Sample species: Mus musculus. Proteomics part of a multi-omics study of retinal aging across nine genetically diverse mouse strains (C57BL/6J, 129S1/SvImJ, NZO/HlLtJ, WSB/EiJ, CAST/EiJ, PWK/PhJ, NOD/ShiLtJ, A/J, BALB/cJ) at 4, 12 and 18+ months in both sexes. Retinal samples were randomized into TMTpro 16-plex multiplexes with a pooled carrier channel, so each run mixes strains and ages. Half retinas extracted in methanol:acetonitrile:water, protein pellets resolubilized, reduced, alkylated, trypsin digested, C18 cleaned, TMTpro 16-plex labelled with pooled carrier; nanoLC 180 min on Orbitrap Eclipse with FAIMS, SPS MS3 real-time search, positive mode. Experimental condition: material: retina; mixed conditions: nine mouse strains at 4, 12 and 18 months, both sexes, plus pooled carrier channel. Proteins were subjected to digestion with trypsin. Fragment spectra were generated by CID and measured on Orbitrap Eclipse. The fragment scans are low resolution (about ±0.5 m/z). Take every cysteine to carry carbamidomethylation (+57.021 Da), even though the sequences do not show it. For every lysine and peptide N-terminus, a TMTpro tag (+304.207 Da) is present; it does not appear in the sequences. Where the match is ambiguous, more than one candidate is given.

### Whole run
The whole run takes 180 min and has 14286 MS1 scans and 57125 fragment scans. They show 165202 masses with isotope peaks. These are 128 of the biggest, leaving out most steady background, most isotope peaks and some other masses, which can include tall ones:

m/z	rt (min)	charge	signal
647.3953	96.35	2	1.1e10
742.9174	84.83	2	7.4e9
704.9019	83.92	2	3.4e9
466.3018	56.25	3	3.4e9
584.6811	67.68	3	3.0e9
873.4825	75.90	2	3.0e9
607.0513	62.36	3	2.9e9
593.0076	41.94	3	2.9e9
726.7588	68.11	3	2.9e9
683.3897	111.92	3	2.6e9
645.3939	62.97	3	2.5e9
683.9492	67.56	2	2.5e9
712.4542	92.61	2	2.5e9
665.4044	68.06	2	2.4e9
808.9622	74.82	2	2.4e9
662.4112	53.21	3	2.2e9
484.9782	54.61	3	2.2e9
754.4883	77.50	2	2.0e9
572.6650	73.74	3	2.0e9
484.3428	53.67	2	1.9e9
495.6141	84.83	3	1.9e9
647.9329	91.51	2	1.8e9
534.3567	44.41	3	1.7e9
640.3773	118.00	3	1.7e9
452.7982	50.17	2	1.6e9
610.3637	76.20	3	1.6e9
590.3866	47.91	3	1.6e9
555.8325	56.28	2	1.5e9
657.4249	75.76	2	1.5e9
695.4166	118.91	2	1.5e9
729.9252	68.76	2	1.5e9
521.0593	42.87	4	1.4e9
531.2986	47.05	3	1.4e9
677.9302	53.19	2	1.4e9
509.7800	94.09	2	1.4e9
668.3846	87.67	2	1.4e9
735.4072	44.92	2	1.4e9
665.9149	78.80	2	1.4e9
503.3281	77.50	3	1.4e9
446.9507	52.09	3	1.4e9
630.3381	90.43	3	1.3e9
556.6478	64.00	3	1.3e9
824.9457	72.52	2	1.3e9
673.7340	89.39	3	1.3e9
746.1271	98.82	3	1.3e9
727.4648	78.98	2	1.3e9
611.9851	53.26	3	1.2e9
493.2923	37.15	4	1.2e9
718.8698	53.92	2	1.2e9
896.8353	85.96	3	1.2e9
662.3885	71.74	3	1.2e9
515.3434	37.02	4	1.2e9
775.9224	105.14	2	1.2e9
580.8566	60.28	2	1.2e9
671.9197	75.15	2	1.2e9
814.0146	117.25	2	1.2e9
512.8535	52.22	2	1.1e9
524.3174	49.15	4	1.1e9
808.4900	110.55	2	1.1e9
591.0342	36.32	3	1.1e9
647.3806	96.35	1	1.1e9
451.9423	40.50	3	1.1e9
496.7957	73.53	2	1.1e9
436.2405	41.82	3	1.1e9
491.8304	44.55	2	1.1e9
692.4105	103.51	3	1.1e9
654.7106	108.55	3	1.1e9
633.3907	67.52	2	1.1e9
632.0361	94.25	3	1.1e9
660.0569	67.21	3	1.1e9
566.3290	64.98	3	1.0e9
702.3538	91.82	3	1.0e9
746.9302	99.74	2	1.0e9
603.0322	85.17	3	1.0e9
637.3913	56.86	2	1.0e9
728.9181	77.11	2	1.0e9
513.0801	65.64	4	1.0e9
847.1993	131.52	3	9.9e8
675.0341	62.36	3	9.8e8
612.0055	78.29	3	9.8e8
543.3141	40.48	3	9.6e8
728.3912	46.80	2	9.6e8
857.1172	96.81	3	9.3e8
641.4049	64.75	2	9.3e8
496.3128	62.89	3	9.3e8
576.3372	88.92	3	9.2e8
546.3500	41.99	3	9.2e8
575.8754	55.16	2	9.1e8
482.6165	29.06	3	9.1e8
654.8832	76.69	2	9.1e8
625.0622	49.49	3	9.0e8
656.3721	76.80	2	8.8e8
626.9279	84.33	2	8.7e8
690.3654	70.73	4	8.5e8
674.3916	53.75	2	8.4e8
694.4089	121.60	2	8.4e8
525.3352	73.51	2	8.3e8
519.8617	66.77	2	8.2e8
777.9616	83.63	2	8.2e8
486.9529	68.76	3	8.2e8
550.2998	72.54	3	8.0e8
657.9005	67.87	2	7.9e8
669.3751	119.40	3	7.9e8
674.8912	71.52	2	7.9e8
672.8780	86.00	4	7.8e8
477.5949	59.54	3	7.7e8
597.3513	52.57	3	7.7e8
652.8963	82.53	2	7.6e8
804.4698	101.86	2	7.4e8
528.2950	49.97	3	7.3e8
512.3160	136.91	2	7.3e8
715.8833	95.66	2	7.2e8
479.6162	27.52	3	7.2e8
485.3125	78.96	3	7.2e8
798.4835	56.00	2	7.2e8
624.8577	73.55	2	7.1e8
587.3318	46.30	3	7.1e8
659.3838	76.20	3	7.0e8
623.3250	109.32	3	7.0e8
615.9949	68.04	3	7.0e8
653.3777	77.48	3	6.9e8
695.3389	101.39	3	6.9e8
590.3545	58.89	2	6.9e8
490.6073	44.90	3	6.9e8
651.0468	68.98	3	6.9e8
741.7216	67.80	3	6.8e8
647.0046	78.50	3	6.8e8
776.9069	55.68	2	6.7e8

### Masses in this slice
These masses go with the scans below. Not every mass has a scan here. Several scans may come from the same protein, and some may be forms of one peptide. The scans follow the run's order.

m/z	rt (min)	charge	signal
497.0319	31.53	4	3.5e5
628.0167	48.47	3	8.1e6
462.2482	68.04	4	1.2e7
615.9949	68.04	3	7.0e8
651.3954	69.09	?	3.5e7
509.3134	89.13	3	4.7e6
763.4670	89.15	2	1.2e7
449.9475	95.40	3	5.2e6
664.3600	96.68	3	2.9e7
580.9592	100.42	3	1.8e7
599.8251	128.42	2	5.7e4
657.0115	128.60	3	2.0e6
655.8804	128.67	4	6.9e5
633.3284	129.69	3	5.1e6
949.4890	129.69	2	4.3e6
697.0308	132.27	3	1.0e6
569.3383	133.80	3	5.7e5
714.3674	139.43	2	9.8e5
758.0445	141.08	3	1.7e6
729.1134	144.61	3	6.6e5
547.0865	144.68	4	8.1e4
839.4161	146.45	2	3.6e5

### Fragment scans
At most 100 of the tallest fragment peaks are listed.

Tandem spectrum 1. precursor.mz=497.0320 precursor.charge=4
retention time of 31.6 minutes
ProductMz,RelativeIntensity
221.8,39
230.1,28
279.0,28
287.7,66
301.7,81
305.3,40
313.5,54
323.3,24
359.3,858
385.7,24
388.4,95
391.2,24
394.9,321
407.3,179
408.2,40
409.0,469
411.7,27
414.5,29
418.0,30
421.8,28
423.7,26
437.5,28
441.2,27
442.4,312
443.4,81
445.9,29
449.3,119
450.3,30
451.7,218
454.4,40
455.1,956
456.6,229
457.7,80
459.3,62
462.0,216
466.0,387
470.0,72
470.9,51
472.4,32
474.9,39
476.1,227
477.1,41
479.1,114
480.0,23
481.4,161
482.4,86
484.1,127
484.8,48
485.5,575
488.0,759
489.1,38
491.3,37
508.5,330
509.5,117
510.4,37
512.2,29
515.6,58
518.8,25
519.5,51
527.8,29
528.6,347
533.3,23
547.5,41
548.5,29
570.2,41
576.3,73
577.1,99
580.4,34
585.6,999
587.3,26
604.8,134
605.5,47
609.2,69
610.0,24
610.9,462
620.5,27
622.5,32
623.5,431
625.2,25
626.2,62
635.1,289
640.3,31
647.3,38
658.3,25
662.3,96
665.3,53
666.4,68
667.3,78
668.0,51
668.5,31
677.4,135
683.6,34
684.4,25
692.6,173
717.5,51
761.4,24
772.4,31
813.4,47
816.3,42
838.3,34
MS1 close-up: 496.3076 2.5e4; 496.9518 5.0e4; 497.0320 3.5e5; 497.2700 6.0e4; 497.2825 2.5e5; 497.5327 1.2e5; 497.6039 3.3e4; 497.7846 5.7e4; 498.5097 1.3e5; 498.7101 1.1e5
Best hit: HCDVNKDGK [0.99]
Interpreted peaks: 451.7 y1; 508.5 y2; 623.5 y3; 528.6 y4^2; 585.6 y5^2; 635.1 y6^2; 692.6 y7^2; 442.4 b1; 301.7 b2^2; 717.5 b3; 359.3 b3^2; 409.0 b4^2; 466.0 b5^2; 455.1 b6^3; 443.4 b1 M+1; 509.5 y2 M+1

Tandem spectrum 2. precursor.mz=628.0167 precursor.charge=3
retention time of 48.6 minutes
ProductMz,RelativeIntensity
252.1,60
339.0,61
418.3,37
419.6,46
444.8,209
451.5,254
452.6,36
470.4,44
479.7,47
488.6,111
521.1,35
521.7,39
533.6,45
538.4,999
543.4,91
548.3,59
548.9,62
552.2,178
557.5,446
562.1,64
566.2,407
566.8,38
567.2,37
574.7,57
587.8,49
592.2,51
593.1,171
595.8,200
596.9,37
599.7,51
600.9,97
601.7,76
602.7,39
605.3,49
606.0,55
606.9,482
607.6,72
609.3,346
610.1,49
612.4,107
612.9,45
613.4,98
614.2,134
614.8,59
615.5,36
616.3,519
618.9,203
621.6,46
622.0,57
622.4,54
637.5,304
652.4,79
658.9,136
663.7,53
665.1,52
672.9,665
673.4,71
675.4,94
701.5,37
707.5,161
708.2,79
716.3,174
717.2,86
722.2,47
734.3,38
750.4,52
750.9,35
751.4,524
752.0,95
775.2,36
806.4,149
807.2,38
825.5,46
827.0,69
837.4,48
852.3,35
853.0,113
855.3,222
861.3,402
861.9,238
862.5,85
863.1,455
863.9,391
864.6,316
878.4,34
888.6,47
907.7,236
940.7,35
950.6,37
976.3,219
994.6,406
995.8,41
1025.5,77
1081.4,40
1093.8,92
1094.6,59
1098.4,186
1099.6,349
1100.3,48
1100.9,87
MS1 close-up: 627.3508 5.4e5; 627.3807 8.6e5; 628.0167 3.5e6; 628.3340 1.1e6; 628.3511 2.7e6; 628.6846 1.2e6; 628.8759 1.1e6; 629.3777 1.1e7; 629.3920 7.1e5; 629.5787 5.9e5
Best hit: EQLMTSHNVSK [0.99]
Interpreted peaks: 451.5 y1; 538.4 y2; 637.5 y3; 751.4 y4; 888.6 y5; 444.8 y5^2; 488.6 y6^2; 675.4 b3; 806.4 b4; 907.7 b5; 994.6 b6; 566.2 b7^2; 672.9 b9^2; 557.5 b7-H2O^2; 707.5 b10-H2O^2; 452.6 y1 M+1

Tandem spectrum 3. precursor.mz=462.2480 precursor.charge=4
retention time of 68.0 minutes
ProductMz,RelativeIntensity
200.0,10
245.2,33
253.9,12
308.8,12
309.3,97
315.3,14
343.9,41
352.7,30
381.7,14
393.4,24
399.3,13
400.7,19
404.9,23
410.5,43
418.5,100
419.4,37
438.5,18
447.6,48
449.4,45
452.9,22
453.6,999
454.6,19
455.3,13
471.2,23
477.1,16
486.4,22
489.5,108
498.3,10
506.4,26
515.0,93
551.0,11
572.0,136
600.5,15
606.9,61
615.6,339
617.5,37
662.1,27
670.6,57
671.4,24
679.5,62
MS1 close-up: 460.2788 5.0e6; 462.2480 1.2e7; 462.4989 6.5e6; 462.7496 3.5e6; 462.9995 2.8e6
Best hit: LAQSNGWGVMVSHR [0.99]
Interpreted peaks: 393.4 y7^2; 486.4 y8^2; 515.0 y9^2; 572.0 y10^2; 615.6 y11^2; 679.5 y12^2; 453.6 y12^3; 418.5 b1; 489.5 b2; 617.5 b3; 309.3 b3^2; 419.4 b1 M+1

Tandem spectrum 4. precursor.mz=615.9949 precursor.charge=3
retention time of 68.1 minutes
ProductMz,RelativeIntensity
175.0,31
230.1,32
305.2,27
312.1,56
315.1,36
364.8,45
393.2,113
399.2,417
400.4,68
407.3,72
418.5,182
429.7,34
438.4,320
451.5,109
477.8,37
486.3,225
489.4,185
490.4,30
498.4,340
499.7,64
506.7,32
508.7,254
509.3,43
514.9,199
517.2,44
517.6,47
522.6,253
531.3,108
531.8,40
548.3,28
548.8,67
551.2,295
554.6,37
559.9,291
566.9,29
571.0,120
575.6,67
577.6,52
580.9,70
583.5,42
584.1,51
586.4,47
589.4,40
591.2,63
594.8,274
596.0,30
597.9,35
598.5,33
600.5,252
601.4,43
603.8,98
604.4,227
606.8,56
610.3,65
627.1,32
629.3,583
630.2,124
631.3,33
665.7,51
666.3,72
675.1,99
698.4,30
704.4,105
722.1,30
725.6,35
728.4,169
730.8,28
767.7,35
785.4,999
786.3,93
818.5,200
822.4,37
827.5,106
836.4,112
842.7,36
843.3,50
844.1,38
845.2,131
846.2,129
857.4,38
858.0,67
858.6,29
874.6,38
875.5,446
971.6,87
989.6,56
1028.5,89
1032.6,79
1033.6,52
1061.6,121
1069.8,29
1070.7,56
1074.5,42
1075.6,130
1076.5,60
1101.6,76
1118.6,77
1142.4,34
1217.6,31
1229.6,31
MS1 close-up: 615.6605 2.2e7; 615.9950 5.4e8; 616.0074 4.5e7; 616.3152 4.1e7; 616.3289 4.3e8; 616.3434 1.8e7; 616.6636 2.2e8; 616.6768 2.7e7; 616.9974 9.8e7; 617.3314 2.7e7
The same neutral mass as scan 3, at another charge and at about the same time. The peaks in common include scan 3's b1, b2, y7^2, y8^2 and y9^2.
Best hit: LAQSNGWGVMVSHR [0.99]
Interpreted peaks: 312.1 y2; 399.2 y3; 498.4 y4; 629.3 y5; 728.4 y6; 785.4 y7; 393.2 y7^2; 971.6 y8; 486.3 y8^2; 1028.5 y9; 514.9 y9^2; 1229.6 y11; 418.5 b1; 489.4 b2; 704.4 b4; 818.5 b5; 875.5 b6; 438.4 b6^2; 1061.6 b7; 531.3 b7^2; 1118.6 b8; 559.9 b8^2; 1217.6 b9; 675.1 b10^2; 836.4 b13^2; 522.6 b7-H2O^2; 827.5 b13-H2O^2; 589.4 a3; 400.4 y3 M+1; 490.4 b2 M+1; 630.2 y5 M+1; 786.3 y7 M+1

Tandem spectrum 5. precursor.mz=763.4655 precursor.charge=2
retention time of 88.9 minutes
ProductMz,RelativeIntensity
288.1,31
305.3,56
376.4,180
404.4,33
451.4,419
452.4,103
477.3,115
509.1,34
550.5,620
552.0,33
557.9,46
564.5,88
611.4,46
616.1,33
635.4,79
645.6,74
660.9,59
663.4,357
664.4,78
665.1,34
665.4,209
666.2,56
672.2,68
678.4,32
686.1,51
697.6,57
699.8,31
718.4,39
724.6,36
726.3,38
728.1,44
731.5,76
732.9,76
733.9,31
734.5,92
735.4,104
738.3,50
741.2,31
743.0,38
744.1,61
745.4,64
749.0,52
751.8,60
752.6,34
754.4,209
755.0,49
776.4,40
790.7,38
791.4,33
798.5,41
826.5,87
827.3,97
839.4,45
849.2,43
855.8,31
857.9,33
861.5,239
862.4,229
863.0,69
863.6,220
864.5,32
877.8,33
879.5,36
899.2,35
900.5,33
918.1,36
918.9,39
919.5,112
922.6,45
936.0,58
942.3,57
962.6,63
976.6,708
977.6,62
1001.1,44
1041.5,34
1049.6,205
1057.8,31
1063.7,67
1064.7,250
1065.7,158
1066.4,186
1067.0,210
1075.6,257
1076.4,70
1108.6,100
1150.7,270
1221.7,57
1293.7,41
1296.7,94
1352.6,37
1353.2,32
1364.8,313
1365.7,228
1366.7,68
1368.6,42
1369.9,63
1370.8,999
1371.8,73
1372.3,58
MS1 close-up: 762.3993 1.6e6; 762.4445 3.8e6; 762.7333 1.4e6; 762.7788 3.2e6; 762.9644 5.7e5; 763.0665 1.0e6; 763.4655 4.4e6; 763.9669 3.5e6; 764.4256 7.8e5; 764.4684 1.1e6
Best hit: ATWVVDVK [0.98]
Interpreted peaks: 451.4 y1; 550.5 y2; 665.4 y3; 863.6 y5; 1049.6 y6; 1150.7 y7; 376.4 b1; 477.3 b2; 663.4 b3; 861.5 b5; 976.6 b6; 1075.6 b7; 635.4 a3; 734.5 a4; 754.4 p-H2O^2; 452.4 y1 M+1; 664.4 b3 M+1; 864.5 y5 M+1; 977.6 b6 M+1; 1076.4 b7 M+1

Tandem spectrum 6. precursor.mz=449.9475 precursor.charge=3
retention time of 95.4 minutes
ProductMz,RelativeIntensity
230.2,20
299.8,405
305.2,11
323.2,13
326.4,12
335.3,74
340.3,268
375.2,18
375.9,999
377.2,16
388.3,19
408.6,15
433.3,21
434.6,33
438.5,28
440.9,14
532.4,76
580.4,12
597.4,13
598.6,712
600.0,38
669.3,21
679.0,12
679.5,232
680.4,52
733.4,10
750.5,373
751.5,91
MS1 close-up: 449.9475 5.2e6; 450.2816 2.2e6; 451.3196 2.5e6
Best hit: GGIFAFK [0.95]
Interpreted peaks: 598.6 y2; 299.8 y2^2; 669.3 y3; 335.3 y3^2; 532.4 b3; 679.5 b4; 340.3 b4^2; 750.5 b5; 375.9 b5^2; 433.3 y1-H2O; 680.4 b4 M+1; 751.5 b5 M+1

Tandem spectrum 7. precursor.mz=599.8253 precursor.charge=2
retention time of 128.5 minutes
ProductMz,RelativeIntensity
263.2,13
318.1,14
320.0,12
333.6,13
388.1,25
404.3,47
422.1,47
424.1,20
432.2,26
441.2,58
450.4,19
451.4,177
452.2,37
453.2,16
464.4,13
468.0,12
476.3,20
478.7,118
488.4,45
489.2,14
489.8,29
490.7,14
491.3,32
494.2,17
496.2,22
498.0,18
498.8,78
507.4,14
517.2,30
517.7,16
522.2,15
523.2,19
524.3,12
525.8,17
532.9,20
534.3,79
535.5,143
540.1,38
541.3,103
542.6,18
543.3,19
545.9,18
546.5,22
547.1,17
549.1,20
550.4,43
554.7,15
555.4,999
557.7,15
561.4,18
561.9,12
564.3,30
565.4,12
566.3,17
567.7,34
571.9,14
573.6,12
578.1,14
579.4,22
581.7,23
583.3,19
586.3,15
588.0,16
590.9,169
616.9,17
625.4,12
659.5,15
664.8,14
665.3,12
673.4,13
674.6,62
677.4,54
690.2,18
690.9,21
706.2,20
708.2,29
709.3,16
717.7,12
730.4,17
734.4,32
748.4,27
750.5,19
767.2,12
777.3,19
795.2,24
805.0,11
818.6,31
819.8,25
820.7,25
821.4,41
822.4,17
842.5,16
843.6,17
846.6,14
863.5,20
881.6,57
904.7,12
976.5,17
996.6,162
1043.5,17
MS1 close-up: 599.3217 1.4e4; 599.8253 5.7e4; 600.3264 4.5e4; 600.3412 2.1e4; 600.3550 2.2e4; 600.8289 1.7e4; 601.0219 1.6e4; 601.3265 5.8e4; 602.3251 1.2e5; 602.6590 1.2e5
Best hit: VSWGFDLA [0.85] or other [0.15]
Interpreted peaks: 708.2 y6; 404.3 b1; 491.3 b2; 677.4 b3; 734.4 b4; 881.6 b5; 996.6 b6; 863.5 b5-H2O; 590.9 p-H2O^2; 709.3 y6 M+1

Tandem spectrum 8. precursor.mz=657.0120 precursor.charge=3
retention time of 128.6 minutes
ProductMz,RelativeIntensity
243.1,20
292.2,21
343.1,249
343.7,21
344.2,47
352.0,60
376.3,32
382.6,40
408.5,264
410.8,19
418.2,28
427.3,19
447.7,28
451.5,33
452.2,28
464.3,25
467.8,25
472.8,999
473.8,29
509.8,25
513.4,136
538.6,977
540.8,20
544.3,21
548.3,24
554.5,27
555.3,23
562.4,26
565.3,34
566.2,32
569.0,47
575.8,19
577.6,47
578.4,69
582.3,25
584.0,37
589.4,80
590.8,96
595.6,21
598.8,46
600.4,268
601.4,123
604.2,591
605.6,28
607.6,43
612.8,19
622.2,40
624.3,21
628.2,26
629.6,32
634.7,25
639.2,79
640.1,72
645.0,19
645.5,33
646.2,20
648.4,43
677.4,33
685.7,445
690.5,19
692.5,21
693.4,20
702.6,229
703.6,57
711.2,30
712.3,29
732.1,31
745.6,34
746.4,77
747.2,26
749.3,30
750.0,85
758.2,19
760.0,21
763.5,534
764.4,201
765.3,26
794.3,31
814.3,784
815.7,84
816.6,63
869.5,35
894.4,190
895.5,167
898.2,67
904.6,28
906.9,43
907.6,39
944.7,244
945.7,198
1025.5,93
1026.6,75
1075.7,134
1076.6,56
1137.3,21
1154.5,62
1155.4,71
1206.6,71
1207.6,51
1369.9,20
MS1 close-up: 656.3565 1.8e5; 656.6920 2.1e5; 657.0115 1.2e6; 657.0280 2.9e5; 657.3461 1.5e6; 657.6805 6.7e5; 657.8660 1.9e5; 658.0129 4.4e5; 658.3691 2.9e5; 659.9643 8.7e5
Best hit: LGNLLEMMYQEPAR [0.99]
Interpreted peaks: 343.1 y3; 600.4 y5; 763.5 y6; 894.4 y7; 1025.5 y8; 513.4 y8^2; 1154.5 y9; 589.4 b3; 702.6 b4; 815.7 b5; 408.5 b5^2; 944.7 b6; 472.8 b6^2; 1075.7 b7; 538.6 b7^2; 604.2 b8^2; 1369.9 b9; 685.7 b9^2; 814.3 b11^2; 582.3 y5-H2O; 746.4 y6-NH3; 601.4 y5 M+1; 703.6 b4 M+1; 764.4 y6 M+1; 1026.6 y8 M+1; 1076.6 b7 M+1

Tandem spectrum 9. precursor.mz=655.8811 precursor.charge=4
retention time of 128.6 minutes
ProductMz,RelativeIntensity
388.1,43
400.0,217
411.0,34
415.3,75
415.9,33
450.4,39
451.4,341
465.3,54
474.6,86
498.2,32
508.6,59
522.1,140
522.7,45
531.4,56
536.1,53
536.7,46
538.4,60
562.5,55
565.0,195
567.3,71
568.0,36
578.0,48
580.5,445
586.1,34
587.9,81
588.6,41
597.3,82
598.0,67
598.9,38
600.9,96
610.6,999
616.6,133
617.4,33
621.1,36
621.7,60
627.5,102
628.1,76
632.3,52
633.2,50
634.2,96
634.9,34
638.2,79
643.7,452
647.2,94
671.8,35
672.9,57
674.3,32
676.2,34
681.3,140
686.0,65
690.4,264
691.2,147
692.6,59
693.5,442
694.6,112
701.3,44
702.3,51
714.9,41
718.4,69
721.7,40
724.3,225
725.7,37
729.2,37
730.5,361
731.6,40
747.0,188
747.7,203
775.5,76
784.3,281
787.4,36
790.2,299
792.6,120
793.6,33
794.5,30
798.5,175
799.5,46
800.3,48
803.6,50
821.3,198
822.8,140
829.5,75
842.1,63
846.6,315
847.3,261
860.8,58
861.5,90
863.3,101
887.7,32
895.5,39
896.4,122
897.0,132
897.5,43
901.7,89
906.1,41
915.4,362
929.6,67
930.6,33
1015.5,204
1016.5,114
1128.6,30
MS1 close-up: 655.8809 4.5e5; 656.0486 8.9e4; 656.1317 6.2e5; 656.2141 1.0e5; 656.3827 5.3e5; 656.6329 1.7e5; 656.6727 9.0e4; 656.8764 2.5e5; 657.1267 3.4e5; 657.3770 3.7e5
Best hit: YVYVADILAHEIHVLEK [0.99]
Interpreted peaks: 451.4 y1; 580.5 y2; 693.5 y3; 792.6 y4; 929.6 y5; 522.1 y6^2; 690.4 y9^2; 747.0 y10^2; 861.5 y12^2; 897.0 y13^2; 567.3 b2; 730.5 b3; 829.5 b4; 1015.5 b6; 790.2 b11^2; 846.6 b12^2; 915.4 b13^2; 610.6 b13^3; 643.7 b14^3; 724.3 b16^3; 694.6 y3 M+1; 731.6 b3 M+1; 793.6 y4 M+1; 930.6 y5 M+1; 1016.5 b6 M+1

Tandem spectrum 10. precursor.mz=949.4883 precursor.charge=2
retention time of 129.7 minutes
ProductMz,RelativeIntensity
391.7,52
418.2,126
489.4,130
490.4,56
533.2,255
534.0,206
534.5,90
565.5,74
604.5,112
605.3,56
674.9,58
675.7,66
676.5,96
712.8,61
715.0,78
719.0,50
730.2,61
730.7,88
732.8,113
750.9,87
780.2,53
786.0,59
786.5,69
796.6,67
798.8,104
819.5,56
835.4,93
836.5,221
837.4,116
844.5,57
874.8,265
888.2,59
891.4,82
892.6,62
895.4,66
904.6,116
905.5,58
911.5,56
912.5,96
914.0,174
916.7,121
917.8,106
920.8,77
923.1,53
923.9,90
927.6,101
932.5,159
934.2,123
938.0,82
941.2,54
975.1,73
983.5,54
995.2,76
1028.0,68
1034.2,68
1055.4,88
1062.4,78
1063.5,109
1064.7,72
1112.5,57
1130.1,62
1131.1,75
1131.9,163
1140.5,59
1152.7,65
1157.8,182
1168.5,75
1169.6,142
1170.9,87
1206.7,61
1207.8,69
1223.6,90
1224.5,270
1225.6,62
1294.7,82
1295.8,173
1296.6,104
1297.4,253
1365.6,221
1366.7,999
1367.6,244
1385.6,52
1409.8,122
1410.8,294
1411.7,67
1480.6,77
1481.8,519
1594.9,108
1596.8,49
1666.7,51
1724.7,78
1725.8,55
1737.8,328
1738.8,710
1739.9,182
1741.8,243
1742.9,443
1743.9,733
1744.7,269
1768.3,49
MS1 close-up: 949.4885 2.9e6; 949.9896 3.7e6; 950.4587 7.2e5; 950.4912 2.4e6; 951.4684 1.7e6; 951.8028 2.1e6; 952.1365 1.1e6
Best hit: LDAACFWQIWQR [0.90]
Interpreted peaks: 489.4 y3; 730.2 y5; 916.7 y6; 1063.5 y7; 1223.6 y8; 1294.7 y9; 1365.6 y10; 1480.6 y11; 418.2 b1; 533.2 b2; 604.5 b3; 835.4 b5; 1168.5 b7; 1409.8 b9; 1206.7 y8-NH3; 1140.5 a7; 490.4 y3 M+1; 1064.7 y7 M+1

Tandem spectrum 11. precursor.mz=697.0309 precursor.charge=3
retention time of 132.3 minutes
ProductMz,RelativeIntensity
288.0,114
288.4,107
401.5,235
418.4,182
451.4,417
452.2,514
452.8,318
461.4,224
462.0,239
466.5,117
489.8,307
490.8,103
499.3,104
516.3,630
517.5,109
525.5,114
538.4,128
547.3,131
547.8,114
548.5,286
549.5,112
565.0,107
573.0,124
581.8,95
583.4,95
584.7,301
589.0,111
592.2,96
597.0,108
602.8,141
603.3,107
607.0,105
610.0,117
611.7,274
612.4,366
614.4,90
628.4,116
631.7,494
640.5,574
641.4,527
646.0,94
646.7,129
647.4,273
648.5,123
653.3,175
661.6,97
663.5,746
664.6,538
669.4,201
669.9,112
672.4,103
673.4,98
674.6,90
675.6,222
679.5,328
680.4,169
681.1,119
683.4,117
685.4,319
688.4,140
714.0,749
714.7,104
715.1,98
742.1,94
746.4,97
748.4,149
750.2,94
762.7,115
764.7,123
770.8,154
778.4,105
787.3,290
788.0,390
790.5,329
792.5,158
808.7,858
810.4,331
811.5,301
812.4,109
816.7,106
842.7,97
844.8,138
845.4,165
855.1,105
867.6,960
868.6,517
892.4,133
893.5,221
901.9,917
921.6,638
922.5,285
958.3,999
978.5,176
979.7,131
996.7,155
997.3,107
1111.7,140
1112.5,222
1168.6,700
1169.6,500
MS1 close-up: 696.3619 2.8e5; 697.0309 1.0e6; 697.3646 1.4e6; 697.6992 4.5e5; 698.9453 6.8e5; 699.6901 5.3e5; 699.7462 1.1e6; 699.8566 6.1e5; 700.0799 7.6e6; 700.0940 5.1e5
Best hit: ISSDTIGDEGFFDLLR [0.99]
Interpreted peaks: 288.4 y2; 401.5 y3; 516.3 y4; 663.5 y5; 810.4 y6; 867.6 y7; 1111.7 y9; 1168.6 y10; 584.7 y10^2; 418.4 b1; 921.6 b6; 640.5 b10^2; 714.0 b11^2; 901.9 b14^2; 958.3 b15^2; 792.5 y6-H2O; 547.3 b8^2 or y9-H2O^2; 517.5 y4 M+1; 868.6 y7 M+1; 922.5 b6 M+1; 1169.6 y10 M+1

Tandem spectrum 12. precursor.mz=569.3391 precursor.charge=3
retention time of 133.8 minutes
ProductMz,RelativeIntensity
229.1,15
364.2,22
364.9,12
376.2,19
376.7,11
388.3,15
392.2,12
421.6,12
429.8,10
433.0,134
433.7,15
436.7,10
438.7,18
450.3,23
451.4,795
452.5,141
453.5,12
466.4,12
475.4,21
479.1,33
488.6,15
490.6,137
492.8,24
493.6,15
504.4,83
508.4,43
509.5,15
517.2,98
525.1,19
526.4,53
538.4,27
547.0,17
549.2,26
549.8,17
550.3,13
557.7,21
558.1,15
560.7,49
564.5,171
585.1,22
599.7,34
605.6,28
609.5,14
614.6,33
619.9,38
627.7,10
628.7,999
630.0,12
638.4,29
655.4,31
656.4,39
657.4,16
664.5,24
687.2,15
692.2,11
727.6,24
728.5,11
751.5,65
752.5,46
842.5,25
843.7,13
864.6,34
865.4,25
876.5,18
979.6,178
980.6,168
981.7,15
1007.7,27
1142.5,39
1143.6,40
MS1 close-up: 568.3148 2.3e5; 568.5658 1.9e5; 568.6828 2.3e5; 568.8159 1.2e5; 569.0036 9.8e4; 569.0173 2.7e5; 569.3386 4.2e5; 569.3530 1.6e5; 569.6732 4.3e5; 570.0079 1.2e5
Best hit: FADLLDYIK [0.99]
Interpreted peaks: 451.4 y1; 564.5 y2; 727.6 y3; 842.5 y4; 638.4 b3; 751.5 b4; 864.6 b5; 433.0 b5^2; 979.6 b6; 490.6 b6^2; 1142.5 b7; 628.7 b8^2; 452.5 y1 M+1; 728.5 y3 M+1; 843.7 y4 M+1

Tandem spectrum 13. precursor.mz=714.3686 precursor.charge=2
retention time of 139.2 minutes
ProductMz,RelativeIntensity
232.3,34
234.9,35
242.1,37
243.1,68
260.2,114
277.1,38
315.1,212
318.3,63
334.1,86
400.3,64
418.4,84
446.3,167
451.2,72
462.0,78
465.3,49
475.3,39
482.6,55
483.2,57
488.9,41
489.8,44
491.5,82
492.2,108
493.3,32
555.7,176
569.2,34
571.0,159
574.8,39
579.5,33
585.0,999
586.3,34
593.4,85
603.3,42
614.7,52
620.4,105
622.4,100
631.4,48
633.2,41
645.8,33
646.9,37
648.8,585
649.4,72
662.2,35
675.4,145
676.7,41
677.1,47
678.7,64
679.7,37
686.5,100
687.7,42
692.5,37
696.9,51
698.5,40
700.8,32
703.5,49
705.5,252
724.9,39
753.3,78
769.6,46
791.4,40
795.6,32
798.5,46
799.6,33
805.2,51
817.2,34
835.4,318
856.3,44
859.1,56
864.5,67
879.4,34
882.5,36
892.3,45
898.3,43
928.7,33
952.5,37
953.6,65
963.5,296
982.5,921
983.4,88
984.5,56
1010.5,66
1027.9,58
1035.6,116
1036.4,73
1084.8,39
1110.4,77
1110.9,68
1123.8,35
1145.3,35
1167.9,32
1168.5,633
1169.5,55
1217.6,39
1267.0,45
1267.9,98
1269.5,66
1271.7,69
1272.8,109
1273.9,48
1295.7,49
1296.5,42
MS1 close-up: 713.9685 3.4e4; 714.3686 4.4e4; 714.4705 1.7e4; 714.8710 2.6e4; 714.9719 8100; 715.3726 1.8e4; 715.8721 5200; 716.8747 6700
Relative to scan 10, this peptide measures about 470.24 Da lighter. Shared peaks include scan 10's b1, b5 and b7. Moved by the same mass: scan 10's y5 to 260.2 (y2 here), y6 to 446.3 (y3 here), y7 to 593.4 (y4 here), y8 to 753.3 (y5 here), y11 to 1010.5 (y8 here).
Best hit: LDAACFWQI [0.99]
Interpreted peaks: 260.2 y2; 446.3 y3; 593.4 y4; 753.3 y5; 1010.5 y8; 418.4 b1; 675.4 b4; 835.4 b5; 982.5 b6; 1168.5 b7; 243.1 y2-NH3; 705.5 p-H2O^2; 983.4 b6 M+1; 1169.5 b7 M+1

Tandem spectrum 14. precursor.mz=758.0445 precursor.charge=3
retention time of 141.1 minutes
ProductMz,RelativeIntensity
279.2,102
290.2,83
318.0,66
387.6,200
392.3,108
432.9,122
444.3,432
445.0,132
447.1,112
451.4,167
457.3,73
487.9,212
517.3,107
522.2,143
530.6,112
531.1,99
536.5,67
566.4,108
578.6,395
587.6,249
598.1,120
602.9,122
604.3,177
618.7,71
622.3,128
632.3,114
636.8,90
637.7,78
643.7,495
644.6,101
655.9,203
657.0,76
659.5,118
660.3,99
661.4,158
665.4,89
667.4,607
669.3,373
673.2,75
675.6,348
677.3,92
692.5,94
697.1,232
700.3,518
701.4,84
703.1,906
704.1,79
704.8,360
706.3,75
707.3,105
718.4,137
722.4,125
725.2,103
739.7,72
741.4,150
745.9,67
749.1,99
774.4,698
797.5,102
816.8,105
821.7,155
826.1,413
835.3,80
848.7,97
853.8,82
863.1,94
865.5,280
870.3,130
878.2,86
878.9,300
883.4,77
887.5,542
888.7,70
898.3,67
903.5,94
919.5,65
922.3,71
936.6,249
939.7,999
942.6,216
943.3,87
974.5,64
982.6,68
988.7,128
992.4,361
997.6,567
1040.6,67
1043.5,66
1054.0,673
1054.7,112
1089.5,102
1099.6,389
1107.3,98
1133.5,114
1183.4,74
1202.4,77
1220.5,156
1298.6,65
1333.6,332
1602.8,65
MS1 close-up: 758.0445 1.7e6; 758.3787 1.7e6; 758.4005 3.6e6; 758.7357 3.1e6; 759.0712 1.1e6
Best hit: SPSVVISDDEPGYDLDLF [0.99]
Interpreted peaks: 279.2 y2; 622.3 y5; 1183.4 y10; 1298.6 y11; 392.3 b1; 675.6 b4; 774.4 b5; 887.5 b6; 444.3 b6^2; 974.5 b7; 1089.5 b8; 602.9 b9^2; 1333.6 b10; 667.4 b10^2; 826.1 b13^2; 997.6 b16^2; 1054.0 b17^2; 604.3 y5-H2O; 988.7 b16-H2O^2; 939.7 y8 or b15^2; 888.7 b6 M+1

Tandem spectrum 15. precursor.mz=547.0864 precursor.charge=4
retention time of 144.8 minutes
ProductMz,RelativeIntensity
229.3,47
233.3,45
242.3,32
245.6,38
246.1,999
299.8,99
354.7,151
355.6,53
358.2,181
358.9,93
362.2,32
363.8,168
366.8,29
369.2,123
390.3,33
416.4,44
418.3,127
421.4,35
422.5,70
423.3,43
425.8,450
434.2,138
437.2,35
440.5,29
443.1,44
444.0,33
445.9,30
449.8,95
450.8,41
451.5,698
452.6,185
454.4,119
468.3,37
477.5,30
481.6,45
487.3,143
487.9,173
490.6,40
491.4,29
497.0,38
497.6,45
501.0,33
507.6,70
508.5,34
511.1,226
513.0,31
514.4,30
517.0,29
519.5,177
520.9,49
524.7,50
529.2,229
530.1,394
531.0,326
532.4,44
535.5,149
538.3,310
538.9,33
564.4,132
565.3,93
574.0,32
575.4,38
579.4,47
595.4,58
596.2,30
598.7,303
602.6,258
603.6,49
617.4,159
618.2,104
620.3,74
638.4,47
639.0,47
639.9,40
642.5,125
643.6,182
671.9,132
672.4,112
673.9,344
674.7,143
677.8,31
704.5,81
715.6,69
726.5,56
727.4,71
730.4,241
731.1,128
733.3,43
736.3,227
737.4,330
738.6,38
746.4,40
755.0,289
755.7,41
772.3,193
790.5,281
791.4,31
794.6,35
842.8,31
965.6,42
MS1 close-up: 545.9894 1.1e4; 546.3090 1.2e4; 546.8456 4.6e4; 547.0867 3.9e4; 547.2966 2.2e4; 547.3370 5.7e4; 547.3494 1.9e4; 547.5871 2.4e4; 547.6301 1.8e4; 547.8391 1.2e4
Best hit: ILALQENFLLQFK [0.99]
Interpreted peaks: 451.5 y1; 598.7 y2; 363.8 y3^2; 671.9 y8^2; 736.3 y9^2; 418.3 b1; 602.6 b3; 715.6 b4; 487.3 b6^2; 617.4 b8^2; 673.9 b9^2; 452.6 y1 M+1; 603.6 b3 M+1

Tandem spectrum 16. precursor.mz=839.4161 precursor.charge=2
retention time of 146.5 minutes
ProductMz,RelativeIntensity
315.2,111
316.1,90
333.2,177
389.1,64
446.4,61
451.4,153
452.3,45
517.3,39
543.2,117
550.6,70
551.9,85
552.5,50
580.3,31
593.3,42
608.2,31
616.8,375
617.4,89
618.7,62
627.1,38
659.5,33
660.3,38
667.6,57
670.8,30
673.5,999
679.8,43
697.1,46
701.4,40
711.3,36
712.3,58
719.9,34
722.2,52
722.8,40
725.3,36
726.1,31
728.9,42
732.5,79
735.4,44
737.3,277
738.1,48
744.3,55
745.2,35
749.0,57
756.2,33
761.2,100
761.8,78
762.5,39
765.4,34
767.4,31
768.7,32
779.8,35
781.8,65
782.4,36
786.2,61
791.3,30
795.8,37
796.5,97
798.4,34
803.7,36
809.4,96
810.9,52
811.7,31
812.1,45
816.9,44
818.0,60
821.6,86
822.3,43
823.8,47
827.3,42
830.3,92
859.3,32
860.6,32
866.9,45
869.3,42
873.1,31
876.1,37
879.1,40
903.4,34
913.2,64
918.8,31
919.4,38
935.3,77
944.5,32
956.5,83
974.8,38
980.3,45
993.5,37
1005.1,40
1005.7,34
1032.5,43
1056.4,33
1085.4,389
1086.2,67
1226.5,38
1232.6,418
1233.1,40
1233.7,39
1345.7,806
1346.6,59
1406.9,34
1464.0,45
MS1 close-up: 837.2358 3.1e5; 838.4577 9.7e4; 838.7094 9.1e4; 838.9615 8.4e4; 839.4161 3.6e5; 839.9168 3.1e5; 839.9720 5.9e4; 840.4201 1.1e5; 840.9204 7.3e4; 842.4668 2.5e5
Best hit: FQDNFEFIQW [0.99]
Interpreted peaks: 333.2 y2; 446.4 y3; 593.3 y4; 869.3 y6; 1226.5 y9; 452.3 b1; 580.3 b2; 809.4 b4; 956.5 b5; 1085.4 b6; 1232.6 b7; 1345.7 b8; 315.2 y2-H2O; 830.3 p-H2O^2; 1346.6 b8 M+1

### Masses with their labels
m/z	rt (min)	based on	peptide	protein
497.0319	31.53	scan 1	HCDVNKDGK	Scgn
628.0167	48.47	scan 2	EQLMTSHNVSK	Scgn
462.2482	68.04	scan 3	LAQSNGWGVMVSHR	Eno1 (or a close relative)
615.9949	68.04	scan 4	LAQSNGWGVMVSHR	Eno1 (or a close relative)
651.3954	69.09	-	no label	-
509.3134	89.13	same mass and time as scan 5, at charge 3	ATWVVDVK	Scp2
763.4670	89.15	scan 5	ATWVVDVK	Scp2
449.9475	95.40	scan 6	GGIFAFK	Scp2
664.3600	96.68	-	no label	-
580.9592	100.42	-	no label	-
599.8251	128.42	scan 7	VSWGFDLA	Pon2
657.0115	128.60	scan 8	LGNLLEMMYQEPAR	Dguok
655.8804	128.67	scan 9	YVYVADILAHEIHVLEK	Pon2
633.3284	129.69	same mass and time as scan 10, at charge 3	LDAACFWQIWQR	Scgn
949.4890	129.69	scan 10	LDAACFWQIWQR	Scgn
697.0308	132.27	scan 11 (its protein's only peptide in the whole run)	ISSDTIGDEGFFDLLR	Gpsm2 (rests on one peptide)
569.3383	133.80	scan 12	FADLLDYIK	Hprt1
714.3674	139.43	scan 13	LDAACFWQI	Scgn
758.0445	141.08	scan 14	SPSVVISDDEPGYDLDLF	Hprt1
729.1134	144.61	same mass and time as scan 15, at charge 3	ILALQENFLLQFK	Scgn
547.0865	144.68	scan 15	ILALQENFLLQFK	Scgn
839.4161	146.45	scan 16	FQDNFEFIQW	Mapre3

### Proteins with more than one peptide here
- Scans 1, 2, 10, 13 and 15: 5 peptides of Secretagogin (Scgn, Q91WD9). These scans cover residues 12-23, 64-74, 177-189 and 252-260 of its 276 residues.
- Scans 5 and 6: 2 peptides of Sterol carrier protein 2 (Scp2, P32020). These scans cover residues 456-462 and 472-479 of its 547 residues.
- Scans 7 and 9: 2 peptides of Serum paraoxonase/arylesterase 2 (Pon2, Q62086). These scans cover residues 102-109 and 233-249 of its 354 residues.
- Scans 12 and 14: 2 peptides of Hypoxanthine-guanine phosphoribosyltransferase (Hprt1, P00493). These scans cover residues 5-22 and 75-83 of its 218 residues.